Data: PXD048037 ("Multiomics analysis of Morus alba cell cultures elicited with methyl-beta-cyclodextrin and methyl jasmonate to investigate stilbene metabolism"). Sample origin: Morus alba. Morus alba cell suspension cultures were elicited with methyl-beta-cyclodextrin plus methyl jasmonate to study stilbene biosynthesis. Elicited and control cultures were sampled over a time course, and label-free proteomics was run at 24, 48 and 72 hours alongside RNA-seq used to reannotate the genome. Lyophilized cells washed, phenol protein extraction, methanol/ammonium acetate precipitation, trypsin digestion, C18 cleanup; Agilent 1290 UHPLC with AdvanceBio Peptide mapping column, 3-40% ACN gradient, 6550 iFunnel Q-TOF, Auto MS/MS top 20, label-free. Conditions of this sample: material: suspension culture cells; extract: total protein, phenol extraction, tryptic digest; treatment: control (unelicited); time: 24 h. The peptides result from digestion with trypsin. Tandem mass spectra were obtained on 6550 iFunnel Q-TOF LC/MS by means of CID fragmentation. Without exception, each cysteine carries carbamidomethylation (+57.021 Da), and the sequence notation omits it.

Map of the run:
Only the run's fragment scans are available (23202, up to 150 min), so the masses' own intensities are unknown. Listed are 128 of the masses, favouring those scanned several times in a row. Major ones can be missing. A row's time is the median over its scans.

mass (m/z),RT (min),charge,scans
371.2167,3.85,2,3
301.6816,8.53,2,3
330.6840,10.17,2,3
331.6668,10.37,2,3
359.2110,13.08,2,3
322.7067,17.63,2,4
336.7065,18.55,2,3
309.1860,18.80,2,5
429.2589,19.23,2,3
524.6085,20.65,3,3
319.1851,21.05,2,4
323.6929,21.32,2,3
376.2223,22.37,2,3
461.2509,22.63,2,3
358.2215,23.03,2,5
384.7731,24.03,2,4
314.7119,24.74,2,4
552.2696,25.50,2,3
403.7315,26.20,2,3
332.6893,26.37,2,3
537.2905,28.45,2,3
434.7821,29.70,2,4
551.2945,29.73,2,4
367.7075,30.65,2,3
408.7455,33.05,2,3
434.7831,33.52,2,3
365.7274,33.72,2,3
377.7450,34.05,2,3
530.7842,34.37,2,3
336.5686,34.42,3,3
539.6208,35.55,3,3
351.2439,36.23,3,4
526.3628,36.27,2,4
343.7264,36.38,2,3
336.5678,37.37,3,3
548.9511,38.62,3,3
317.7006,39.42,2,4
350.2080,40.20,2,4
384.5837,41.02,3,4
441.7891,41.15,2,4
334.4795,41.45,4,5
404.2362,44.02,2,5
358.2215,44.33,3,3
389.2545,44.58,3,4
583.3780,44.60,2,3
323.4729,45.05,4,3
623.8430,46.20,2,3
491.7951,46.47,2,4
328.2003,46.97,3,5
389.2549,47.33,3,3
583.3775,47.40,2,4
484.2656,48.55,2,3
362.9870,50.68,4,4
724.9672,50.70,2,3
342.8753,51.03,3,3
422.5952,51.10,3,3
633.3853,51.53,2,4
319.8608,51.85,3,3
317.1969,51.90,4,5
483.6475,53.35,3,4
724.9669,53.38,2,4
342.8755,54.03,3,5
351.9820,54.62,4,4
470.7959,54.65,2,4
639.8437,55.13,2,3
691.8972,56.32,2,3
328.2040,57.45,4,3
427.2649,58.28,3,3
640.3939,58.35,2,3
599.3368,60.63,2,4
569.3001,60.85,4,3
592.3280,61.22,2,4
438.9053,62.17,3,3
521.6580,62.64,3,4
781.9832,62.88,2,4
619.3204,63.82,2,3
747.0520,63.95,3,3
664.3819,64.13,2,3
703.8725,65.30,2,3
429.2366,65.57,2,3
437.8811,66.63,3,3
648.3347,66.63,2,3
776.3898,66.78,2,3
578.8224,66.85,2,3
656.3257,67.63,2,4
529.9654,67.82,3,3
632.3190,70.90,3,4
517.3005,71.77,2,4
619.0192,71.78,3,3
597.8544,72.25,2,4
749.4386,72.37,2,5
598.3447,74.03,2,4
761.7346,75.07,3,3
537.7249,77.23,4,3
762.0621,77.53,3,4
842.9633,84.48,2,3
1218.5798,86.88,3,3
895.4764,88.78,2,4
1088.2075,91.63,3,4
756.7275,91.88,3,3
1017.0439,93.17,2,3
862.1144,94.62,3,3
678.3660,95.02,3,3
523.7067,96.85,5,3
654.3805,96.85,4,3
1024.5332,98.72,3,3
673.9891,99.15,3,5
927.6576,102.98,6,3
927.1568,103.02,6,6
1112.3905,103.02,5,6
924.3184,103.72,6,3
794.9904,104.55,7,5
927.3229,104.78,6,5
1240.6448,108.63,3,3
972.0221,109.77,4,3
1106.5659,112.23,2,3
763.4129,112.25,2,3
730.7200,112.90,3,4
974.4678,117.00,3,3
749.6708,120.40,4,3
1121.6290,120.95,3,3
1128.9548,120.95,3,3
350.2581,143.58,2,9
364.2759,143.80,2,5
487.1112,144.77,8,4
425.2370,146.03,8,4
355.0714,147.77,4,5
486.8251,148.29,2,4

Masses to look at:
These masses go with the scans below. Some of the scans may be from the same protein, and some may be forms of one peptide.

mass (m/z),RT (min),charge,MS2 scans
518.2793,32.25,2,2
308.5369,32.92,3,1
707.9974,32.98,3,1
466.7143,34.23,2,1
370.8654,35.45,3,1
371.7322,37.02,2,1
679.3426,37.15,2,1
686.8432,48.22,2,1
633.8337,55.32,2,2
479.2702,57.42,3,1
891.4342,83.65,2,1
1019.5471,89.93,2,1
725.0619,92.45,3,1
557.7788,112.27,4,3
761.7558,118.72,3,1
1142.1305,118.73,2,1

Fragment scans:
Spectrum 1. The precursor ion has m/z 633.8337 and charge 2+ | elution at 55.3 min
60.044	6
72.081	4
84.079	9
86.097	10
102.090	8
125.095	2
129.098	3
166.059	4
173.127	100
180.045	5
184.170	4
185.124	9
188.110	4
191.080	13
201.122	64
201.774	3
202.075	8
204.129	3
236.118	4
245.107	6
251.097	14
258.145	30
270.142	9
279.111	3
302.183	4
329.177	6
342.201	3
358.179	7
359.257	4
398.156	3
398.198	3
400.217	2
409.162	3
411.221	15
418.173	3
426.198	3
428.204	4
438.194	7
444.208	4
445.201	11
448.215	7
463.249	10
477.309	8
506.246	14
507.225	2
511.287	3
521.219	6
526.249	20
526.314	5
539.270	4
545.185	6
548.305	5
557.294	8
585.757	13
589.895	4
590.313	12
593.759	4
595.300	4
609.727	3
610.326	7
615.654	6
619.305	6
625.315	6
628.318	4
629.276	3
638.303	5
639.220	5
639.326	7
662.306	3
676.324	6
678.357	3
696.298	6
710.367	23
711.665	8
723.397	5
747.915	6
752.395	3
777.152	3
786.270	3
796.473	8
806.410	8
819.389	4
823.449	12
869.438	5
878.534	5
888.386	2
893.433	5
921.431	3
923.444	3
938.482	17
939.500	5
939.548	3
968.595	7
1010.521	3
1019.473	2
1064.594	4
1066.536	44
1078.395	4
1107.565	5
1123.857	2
Possible peptides:
* SLGADLAIDYTK (99%)
Source protein: Quinone oxidoreductase-like protein (L484_020497, W9S0M4, Morus notabilis)
Peak labels:
y3 411.221
y4 526.249
y5 639.326
y6 710.367
y7 823.449
y8 938.482
y10 1066.536
y11++ 590.313
b2 201.122
b3 258.145
b4 329.177
b5 444.208
b6 557.294
b7 628.318
y7-NH3 806.410
b5-H2O 426.198
b6-H2O 539.270
b7-H2O 610.326
b8-H2O 723.397
a1 60.044
a2 173.127
prec-NH3++ 625.315
imm K-NH3 84.079
imm L/I 86.097

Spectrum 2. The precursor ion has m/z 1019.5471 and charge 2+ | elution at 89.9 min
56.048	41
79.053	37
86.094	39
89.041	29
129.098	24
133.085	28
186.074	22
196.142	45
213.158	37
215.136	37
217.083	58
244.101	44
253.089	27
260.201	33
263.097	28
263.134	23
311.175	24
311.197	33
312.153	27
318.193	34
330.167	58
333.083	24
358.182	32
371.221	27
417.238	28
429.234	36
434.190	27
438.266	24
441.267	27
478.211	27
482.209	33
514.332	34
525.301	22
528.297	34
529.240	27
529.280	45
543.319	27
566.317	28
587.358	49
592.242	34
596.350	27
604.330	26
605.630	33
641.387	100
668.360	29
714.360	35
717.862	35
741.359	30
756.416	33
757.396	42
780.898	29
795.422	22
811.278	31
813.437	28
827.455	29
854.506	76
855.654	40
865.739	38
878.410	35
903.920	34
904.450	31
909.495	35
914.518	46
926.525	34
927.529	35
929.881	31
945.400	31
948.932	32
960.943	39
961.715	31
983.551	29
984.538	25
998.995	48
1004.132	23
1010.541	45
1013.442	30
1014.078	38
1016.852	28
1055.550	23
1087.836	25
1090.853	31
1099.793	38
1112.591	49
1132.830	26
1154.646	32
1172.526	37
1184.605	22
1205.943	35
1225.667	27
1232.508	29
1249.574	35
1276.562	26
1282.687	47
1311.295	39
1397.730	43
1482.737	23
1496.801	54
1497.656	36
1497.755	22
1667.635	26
Possible peptides:
* VLTDLVDGLEEPAVAVELR (90%)
Source protein: phosphoglucomutase (alpha-D-glucose-1,6-bisphosphate-dependent) (L484_001565, W9SPR1, Morus notabilis)
Peak labels:
y3 417.238
y5 587.358
y8 854.506
y9 983.551
y10 1112.591
y11 1225.667
y12 1282.687
y13 1397.730
y14 1496.801
b2 213.158
b4 429.234
b6 641.387
b7 756.416
b8 813.437
b9 926.525
b10 1055.550
b11 1184.605
y11-H2O++ 604.330
b8-H2O 795.422
prec-H2O++ 1010.541
LTD-H2O internal 312.153
LTD internal 330.167
imm L/I 86.094
b9 isotope 927.529

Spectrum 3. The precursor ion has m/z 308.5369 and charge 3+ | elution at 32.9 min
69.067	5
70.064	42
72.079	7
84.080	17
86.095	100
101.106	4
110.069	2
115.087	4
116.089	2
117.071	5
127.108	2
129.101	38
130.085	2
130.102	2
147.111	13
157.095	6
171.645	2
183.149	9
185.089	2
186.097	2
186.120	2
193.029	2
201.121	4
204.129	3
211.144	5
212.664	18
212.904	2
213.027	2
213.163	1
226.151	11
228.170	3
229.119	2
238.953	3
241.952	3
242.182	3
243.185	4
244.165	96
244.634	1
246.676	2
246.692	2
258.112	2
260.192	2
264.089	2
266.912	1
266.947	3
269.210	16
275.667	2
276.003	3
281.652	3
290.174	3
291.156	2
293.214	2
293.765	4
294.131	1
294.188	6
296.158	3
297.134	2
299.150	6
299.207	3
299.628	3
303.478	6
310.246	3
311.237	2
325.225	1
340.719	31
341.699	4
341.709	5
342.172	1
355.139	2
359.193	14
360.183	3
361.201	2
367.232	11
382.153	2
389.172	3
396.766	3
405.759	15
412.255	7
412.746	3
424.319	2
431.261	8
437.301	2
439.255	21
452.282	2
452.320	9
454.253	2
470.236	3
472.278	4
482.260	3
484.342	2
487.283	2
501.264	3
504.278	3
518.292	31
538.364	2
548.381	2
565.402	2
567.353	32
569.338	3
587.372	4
Possible peptides:
* IKPLIDPK (99%)
Source protein: Quinone oxidoreductase-like protein (L484_020497, W9S0M4, Morus notabilis)
Peak labels:
y1 147.111
y2 244.165
y3 359.193
y4 472.278
y6++ 341.709
y7++ 405.759
b2 242.182
b4 452.320
b5 565.402
b6++ 340.719
y1-H2O 129.101
y1-NH3 130.085
y3-NH3 342.172
y5-H2O 567.353
b5-NH3 548.381
PL-CO internal 183.149
ID-CO internal 201.121
PL internal 211.144
ID internal 229.119
PLID internal 439.255
imm P 70.064
imm K-NH3 84.080
imm L/I 86.095
imm K 101.106
y1-H2O isotope 130.102

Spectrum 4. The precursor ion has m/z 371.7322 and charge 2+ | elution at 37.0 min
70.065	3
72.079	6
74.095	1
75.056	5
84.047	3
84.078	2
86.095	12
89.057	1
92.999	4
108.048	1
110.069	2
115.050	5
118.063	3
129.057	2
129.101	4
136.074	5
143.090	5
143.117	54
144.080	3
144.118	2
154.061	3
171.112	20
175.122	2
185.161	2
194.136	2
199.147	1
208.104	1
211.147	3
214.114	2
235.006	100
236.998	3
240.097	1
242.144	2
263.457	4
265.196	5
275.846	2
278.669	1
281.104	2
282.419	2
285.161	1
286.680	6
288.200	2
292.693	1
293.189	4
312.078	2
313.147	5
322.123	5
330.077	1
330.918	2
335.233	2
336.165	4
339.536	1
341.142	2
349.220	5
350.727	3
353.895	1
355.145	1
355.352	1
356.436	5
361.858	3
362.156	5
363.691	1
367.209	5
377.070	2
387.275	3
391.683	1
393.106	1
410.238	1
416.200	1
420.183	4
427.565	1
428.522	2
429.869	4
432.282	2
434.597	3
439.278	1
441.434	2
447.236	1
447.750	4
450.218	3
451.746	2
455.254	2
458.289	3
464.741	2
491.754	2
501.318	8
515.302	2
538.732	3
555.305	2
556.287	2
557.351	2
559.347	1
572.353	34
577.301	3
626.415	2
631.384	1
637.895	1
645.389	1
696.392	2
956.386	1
Possible peptides:
* VAANLVR (45%)
* something else (55%)
Source protein: Proteasome subunit beta (L484_019878, W9S9W3, Morus notabilis), if the peptide is right
Peak labels:
y1 175.122
y3 387.275
y4 501.318
y5 572.353
y5++ 286.680
b2 171.112
a2 143.117
imm V 72.079
imm L/I 86.095
a2 isotope 144.118

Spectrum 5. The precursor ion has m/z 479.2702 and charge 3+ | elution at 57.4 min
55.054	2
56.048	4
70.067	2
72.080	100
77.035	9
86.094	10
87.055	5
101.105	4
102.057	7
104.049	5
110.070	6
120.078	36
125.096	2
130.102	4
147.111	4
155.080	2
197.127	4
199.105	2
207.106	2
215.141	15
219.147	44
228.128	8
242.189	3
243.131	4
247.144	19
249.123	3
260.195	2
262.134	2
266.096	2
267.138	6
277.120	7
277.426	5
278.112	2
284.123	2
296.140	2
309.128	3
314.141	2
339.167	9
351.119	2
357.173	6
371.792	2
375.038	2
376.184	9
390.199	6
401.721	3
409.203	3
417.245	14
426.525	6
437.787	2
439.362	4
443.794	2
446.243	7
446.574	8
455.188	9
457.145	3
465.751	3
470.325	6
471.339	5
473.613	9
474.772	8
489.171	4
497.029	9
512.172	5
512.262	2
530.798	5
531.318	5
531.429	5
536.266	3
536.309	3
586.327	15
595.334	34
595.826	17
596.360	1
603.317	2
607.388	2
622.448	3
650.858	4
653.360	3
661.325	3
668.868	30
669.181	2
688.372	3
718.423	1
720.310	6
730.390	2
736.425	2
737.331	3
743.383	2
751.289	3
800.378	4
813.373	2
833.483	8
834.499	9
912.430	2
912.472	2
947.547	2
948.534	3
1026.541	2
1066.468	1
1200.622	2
Possible peptides:
* VFEINPEHPIIK (99%)
Source protein: Heat shock protein 90 (L484_020019, W9SBQ7, Morus notabilis)
Peak labels:
y1 147.111
y2 260.195
y4 470.325
y5 607.388
y6 736.425
y7 833.483
y7++ 417.245
y8 947.547
y9++ 530.798
y10++ 595.334
y11++ 668.868
y11+++ 446.243
b2 247.144
b3 376.184
b5 603.317
y6-H2O 718.423
y8-NH3++ 465.751
y10-H2O++ 586.327
a2 219.147
EI internal 243.131
EIN-H2O internal 339.167
EIN internal 357.173
FEI internal 390.199
imm P 70.067
imm V 72.080
imm L/I 86.094
imm N 87.055
imm K 101.105
imm H 110.070
imm F 120.078
y11+++ isotope 446.574

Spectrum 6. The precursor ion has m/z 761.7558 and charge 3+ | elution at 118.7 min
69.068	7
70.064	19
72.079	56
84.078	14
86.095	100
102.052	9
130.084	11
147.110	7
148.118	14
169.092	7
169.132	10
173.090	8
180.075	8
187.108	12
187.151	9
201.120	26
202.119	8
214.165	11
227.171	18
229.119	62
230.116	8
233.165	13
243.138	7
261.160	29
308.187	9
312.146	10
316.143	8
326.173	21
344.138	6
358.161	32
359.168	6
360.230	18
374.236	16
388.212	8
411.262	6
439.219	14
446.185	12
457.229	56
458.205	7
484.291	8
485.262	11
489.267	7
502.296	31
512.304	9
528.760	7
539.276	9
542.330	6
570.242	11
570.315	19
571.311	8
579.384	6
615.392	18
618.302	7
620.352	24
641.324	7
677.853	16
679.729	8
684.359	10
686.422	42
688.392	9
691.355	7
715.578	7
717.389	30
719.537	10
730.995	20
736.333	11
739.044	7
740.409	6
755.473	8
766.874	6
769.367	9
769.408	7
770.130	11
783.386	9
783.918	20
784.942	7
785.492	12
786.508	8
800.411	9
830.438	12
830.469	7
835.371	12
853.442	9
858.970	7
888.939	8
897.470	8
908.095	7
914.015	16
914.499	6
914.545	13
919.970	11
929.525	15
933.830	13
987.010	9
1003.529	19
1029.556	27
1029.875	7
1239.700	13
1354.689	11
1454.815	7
Possible peptides:
* DLEVLFLVDPIDEVAIQNLK (99%)
Source protein: Heat shock protein 90 (L484_020019, W9SBQ7, Morus notabilis)
Peak labels:
y1 147.110
y3 374.236
y4 502.296
y5 615.392
y6 686.422
y7 785.492
y8 914.545
y9 1029.556
y11 1239.700
y11++ 620.352
y12++ 677.853
y16++ 914.015
b2 229.119
b3 358.161
b4 457.229
b5 570.315
b6 717.389
b7 830.469
b8 929.525
y4-H2O 484.291
y4-NH3++ 243.138
b4-H2O 439.219
a2 201.120
LF-CO internal 233.165
LF internal 261.160
DPI internal 326.173
VLF internal 360.230
imm P 70.064
imm V 72.079
imm L/I 86.095

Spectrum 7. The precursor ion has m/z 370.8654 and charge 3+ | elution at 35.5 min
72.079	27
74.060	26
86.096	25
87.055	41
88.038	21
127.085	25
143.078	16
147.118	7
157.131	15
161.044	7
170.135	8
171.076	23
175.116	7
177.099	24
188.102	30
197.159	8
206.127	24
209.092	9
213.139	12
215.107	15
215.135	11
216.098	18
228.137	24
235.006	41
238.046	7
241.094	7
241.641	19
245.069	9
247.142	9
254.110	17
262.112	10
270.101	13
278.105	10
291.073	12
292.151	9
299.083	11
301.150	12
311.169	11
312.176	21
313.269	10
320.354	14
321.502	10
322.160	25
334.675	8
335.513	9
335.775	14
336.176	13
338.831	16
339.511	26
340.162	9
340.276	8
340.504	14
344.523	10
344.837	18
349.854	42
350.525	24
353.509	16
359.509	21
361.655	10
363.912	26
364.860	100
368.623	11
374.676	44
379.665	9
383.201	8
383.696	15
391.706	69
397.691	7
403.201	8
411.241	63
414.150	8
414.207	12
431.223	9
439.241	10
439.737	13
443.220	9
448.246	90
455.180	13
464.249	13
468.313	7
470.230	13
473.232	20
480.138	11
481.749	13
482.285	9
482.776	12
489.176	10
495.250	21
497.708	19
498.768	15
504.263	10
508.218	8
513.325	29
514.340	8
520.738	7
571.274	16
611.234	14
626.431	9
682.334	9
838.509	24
Possible peptides:
* NTLNWAVHR (99%)
Source protein: NADH dehydrogenase [ubiquinone] 1 beta subcomplex subunit 9 (L484_004478, W9R9D4, Morus notabilis)
Peak labels:
y1 175.116
y2 312.176
y3 411.241
y3++ 206.127
y4 482.285
y4++ 241.641
y6++ 391.706
y7++ 448.246
y8++ 498.768
b2 216.098
b4 443.220
y7-NH3++ 439.737
b3-H2O 311.169
b6-H2O 682.334
a1 87.055
a2 188.102
prec-H2O+++ 364.860
imm V 72.079
imm T 74.060
imm L/I 86.096

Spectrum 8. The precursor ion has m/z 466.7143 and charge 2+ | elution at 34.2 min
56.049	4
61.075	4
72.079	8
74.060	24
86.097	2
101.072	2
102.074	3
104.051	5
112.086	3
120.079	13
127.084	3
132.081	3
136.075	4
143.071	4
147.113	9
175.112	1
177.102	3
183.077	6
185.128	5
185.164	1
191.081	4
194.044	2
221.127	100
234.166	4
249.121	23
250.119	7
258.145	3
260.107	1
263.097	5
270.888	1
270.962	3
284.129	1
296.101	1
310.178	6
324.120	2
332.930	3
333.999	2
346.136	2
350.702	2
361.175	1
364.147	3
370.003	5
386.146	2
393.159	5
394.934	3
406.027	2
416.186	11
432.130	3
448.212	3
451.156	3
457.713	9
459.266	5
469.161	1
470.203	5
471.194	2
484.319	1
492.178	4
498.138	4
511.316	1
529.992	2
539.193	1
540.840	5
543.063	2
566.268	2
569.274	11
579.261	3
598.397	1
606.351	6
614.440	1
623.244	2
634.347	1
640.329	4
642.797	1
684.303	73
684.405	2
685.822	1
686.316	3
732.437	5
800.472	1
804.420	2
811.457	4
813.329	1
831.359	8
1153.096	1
Possible peptides:
* TFDVCYK (99%)
Source protein: Triosephosphate isomerase (L484_024951, W9R6S4, Morus notabilis)
Peak labels:
y1 147.113
y2 310.178
y3 470.203
y4 569.274
y5 684.303
y6 831.359
y6++ 416.186
b2 249.121
b3 364.147
b5 623.244
b3-H2O 346.136
a1 74.060
a2 221.127
prec-H2O++ 457.713
imm V 72.079
imm F 120.079
imm Y 136.075

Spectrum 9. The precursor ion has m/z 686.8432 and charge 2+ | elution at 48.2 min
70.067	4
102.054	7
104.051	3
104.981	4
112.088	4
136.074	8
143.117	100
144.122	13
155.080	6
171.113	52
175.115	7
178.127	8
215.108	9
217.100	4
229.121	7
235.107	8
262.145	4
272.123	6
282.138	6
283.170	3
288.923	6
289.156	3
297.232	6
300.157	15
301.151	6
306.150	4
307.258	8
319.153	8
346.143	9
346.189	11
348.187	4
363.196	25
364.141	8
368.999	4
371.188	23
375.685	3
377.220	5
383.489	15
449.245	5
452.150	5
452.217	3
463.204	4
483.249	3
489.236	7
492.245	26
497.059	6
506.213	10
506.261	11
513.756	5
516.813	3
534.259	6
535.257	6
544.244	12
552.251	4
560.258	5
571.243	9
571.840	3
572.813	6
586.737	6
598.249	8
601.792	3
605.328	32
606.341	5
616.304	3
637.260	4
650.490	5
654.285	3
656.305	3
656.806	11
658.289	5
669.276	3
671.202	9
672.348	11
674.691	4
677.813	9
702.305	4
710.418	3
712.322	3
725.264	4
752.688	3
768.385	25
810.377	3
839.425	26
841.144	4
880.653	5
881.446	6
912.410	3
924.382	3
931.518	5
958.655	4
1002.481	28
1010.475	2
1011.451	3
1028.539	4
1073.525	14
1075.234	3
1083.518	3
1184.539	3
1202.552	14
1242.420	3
Possible peptides:
* AVEAYAYLETSR (99%)
Source protein: Quinone oxidoreductase-like protein (L484_020497, W9S0M4, Morus notabilis)
Peak labels:
y3 363.196
y4 492.245
y5 605.328
y6 768.385
y7 839.425
y8 1002.481
y9 1073.525
y10 1202.552
y10++ 601.792
b2 171.113
b3 300.157
b4 371.188
b5 534.259
b8 881.446
b9 1010.475
y6-H2O++ 375.685
y10-H2O 1184.539
a2 143.117
a5 506.261
AY internal 235.107
imm E 102.054
imm R-NH3 112.088
imm Y 136.074
a2 isotope 144.122

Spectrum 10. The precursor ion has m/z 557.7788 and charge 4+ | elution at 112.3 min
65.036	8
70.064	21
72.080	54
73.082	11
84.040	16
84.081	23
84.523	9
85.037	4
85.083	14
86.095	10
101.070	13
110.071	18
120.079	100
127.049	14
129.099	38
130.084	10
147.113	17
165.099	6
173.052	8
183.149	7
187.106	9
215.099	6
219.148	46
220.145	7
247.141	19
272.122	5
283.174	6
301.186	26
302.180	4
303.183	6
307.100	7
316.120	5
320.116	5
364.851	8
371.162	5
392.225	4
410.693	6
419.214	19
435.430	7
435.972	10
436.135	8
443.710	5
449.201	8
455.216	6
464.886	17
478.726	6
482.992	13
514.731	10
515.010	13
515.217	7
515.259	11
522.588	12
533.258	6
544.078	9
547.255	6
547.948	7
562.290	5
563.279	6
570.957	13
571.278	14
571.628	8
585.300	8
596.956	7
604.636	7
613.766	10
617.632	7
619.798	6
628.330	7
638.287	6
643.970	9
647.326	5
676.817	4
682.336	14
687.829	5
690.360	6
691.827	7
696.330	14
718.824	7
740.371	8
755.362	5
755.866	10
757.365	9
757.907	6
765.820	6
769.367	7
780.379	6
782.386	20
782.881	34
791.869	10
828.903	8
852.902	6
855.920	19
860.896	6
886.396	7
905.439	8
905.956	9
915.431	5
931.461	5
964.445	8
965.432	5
Possible peptides: no peptide assigned

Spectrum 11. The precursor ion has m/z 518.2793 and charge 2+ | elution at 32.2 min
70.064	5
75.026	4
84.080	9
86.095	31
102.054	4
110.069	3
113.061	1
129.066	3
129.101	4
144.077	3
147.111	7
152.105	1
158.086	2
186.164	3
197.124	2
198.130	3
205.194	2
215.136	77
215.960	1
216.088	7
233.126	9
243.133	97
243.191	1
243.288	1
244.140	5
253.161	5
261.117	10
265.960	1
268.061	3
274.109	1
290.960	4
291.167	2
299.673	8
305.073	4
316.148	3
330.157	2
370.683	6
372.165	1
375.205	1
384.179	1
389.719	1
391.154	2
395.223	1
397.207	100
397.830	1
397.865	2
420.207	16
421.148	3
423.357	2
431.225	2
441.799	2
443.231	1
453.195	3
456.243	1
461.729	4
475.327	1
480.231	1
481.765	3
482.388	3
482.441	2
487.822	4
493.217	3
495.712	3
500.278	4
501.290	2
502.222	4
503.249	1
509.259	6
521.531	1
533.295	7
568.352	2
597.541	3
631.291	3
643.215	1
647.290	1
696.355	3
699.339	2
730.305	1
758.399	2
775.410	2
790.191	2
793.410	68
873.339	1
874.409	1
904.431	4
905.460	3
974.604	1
Possible peptides:
* LEPYLESGK (90%)
Source protein: Quinone oxidoreductase-like protein (L484_020497, W9S0M4, Morus notabilis)
Peak labels:
y1 147.111
y3 291.167
y4 420.207
y5 533.295
y6 696.355
y7 793.410
y7++ 397.207
y8++ 461.729
b2 243.133
b4 503.249
y1-H2O 129.101
y7-H2O 775.410
y8-H2O 904.431
a2 215.136
prec-H2O++ 509.259
imm P 70.064
imm K-NH3 84.080
imm L/I 86.095
imm E 102.054

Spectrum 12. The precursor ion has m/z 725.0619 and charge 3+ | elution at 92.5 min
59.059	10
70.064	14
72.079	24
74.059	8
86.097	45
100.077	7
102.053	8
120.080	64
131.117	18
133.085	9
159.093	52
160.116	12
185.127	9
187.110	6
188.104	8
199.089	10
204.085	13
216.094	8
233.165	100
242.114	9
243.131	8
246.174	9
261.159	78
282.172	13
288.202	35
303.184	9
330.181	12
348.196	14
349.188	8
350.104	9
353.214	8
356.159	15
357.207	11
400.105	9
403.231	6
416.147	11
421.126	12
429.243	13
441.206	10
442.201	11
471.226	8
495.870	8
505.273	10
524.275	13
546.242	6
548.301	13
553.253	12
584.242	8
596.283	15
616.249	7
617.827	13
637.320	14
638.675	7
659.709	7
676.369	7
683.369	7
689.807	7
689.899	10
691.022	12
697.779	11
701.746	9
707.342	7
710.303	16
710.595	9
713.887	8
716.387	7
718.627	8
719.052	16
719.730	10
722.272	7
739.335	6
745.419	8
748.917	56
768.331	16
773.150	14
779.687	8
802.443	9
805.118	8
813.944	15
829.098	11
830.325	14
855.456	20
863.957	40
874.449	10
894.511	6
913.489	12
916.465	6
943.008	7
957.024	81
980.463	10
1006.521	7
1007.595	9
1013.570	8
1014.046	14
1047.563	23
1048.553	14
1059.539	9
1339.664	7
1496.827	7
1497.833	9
Possible peptides:
* FLSVTEPELLKDAVDLDIR (99%)
Source protein: Heat shock protein 90 (L484_020019, W9SBQ7, Morus notabilis)
Peak labels:
y2 288.202
y3 403.231
y8 916.465
y13 1496.827
y13++ 748.917
y15++ 863.957
y16++ 913.489
y17++ 957.024
y18++ 1013.570
b2 261.159
b3 348.196
b5 548.301
y15-NH3++ 855.456
b3-H2O 330.181
b4-H2O 429.243
b13-NH3++ 713.887
a2 233.165
prec-H2O+++ 719.052
EL internal 243.131
imm P 70.064
imm V 72.079
imm T 74.059
imm L/I 86.097
imm E 102.053
imm F 120.080
y13 isotope 1497.833

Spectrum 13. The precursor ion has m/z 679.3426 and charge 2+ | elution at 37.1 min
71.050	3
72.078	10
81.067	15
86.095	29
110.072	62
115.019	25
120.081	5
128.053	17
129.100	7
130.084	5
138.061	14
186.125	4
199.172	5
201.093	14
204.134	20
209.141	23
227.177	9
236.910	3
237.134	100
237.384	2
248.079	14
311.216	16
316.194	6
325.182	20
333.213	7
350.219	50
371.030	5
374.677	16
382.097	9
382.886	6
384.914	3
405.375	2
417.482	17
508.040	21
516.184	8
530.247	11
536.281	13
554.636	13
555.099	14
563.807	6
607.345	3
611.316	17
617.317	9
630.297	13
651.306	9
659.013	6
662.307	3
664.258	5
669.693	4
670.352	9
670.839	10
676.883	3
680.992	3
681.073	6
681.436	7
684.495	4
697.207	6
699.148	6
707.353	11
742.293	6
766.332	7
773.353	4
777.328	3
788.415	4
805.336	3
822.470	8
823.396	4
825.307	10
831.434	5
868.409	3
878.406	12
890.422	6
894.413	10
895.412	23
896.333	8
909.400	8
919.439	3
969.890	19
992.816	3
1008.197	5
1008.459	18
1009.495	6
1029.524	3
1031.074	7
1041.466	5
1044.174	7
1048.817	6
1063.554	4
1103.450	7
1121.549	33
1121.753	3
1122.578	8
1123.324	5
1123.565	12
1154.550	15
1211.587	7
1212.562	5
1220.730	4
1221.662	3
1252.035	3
Possible peptides:
* HVIGEDDQFIGK (99%)
Source protein: Triosephosphate isomerase (L484_024951, W9R6S4, Morus notabilis)
Peak labels:
y2 204.134
y9 1008.459
y10 1121.549
b2 237.134
b3 350.219
b5 536.281
b6 651.306
b7 766.332
b9 1041.466
b10 1154.550
b11 1211.587
y1-H2O 129.100
y1-NH3 130.084
y2-H2O 186.125
a2 209.141
prec-NH3++ 670.839
imm V 72.078
imm L/I 86.095
imm H 110.072
imm F 120.081

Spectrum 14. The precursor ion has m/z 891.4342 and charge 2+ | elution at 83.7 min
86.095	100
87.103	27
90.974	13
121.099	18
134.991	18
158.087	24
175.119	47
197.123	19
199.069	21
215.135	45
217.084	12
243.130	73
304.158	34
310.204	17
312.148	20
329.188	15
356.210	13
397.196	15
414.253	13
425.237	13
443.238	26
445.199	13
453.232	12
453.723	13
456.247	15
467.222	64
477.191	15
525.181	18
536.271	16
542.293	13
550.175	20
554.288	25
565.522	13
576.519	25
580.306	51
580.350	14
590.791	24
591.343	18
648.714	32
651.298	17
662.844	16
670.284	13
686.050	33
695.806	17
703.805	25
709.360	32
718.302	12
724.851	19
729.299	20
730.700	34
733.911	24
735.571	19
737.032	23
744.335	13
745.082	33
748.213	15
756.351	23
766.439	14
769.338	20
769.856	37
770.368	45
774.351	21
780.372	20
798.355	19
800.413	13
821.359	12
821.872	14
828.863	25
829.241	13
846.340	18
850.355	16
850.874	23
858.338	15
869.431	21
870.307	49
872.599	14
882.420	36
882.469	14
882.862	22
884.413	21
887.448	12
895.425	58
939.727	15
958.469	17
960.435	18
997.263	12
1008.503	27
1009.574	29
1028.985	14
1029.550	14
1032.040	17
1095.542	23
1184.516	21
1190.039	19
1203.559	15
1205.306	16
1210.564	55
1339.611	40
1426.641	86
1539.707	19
Possible peptides: no peptide assigned

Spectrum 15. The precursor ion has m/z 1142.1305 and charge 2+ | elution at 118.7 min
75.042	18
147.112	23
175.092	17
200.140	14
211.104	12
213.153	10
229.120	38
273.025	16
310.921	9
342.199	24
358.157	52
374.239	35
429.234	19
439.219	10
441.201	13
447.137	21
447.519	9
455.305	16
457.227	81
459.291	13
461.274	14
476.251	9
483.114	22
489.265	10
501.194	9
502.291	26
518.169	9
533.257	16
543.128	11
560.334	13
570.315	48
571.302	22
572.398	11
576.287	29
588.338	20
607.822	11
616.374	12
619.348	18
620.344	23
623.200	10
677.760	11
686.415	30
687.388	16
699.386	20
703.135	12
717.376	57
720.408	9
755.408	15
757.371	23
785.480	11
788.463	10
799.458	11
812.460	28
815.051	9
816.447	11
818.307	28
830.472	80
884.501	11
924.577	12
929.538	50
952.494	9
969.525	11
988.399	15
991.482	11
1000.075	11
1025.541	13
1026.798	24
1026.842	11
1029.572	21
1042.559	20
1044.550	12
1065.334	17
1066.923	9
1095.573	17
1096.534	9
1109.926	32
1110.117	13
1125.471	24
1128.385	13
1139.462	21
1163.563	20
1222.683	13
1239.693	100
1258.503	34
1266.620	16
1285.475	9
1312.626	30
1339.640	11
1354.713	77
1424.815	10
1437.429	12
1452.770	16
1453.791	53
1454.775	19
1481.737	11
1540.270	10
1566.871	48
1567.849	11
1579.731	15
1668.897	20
The same neutral mass as scan 6, in a different charge state and at about the same time. The peaks in common include scan 6's y1, y3, y4, y6, y7, y9, y11 and y11++.
Possible peptides:
* DLEVLFLVDPIDEVAIQNLK (99%)
Source protein: Heat shock protein 90 (L484_020019, W9SBQ7, Morus notabilis)
Peak labels:
y1 147.112
y3 374.239
y4 502.291
y6 686.415
y7 785.480
y9 1029.572
y11 1239.693
y11++ 620.344
y12 1354.713
y13 1453.791
y14 1566.871
b2 229.120
b3 358.157
b4 457.227
b5 570.315
b6 717.376
b7 830.472
b8 929.538
b9 1044.550
b15 1668.897
y11-NH3 1222.683
b2-H2O 211.104
b4-H2O 439.219
b7-H2O 812.460
a4 429.234
LEV internal 342.199
EVLF internal 489.265

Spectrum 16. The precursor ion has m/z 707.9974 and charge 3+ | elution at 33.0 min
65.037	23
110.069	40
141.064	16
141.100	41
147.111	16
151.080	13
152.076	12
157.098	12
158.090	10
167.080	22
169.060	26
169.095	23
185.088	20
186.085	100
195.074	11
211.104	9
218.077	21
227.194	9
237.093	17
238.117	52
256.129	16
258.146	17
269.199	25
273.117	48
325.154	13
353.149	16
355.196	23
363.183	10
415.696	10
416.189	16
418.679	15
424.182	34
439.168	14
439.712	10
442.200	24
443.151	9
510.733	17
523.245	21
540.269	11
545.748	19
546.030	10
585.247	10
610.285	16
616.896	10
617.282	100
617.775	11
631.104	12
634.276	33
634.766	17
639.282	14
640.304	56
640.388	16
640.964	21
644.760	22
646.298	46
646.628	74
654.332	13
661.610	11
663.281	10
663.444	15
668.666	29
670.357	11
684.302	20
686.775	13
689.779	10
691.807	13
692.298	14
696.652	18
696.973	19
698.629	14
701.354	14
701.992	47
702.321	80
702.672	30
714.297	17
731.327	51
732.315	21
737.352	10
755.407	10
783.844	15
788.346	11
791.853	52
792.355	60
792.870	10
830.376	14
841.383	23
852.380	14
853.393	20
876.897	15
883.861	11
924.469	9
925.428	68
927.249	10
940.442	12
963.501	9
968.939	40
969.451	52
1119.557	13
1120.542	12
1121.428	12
Possible peptides:
* ANSPAVSIDGHENVPENDEK (99%)
Source protein: Vignain (L484_018940, W9RJW0, Morus notabilis)
Peak labels:
y1 147.111
y5 634.276
y6 731.327
y7 830.376
y7++ 415.696
y12++ 691.807
y14++ 791.853
y15++ 841.383
y16++ 876.897
y17++ 925.428
y18++ 968.939
y18+++ 646.298
b2 186.085
b3 273.117
b6 540.269
y2-H2O 258.146
y6-NH3 714.297
b2-NH3 169.060
b4-NH3 353.149
b5-NH3 424.182
b6-NH3 523.245
b7-NH3 610.285
a2 158.090
prec-H2O+++ 701.992
prec-NH3+++ 702.321
SPA-H2O internal 238.117
SPA internal 256.129
SPAV internal 355.196
imm H 110.069
y18+++ isotope 646.628
y14++ isotope 792.355

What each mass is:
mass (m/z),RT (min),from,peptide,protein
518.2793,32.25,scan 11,LEPYLESGK,Quinone oxidoreductase-like protein (W9S0M4)
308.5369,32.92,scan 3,IKPLIDPK,Quinone oxidoreductase-like protein (W9S0M4)
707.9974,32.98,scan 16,ANSPAVSIDGHENVPENDEK,Vignain (W9RJW0)
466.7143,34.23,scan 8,TFDVCYK,Triosephosphate isomerase (W9R6S4)
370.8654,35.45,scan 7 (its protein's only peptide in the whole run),NTLNWAVHR,NADH dehydrogenase [ubiquinone] 1 beta subcomplex subunit 9 (W9R9D4) (rests on one peptide)
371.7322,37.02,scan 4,VAANLVR (only a guess),"Proteasome subunit beta (W9S9W3), if the peptide is right"
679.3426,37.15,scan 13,HVIGEDDQFIGK,Triosephosphate isomerase (W9R6S4)
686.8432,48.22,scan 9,AVEAYAYLETSR,Quinone oxidoreductase-like protein (W9S0M4)
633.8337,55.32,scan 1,SLGADLAIDYTK,Quinone oxidoreductase-like protein (W9S0M4)
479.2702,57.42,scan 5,VFEINPEHPIIK,Heat shock protein 90 (W9SBQ7)
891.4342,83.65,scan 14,unassigned,-
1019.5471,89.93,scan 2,VLTDLVDGLEEPAVAVELR,"phosphoglucomutase (alpha-D-glucose-1,6-bisphosphate-dependent) (W9SPR1)"
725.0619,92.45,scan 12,FLSVTEPELLKDAVDLDIR,Heat shock protein 90 (W9SBQ7)
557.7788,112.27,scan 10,unassigned,-
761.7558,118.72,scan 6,DLEVLFLVDPIDEVAIQNLK,Heat shock protein 90 (W9SBQ7)
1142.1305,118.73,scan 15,DLEVLFLVDPIDEVAIQNLK,Heat shock protein 90 (W9SBQ7)

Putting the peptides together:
- Scans 1, 3, 9 and 11: 4 peptides of Quinone oxidoreductase-like protein (L484_020497, W9S0M4, Morus notabilis). These scans cover residues 208-219, 277-293 and 301-312 of its 323 residues.
- Scans 5, 6, 12 and 15: 3 peptides of Heat shock protein 90 (L484_020019, W9SBQ7, Morus notabilis). These scans cover residues 136-154, 579-598 and 695-706 of its 795 residues.
- Scans 8 and 13: 2 peptides of Triosephosphate isomerase (L484_024951, W9R6S4, Morus notabilis). These scans cover residues 169-180 and 208-214 of its 324 residues.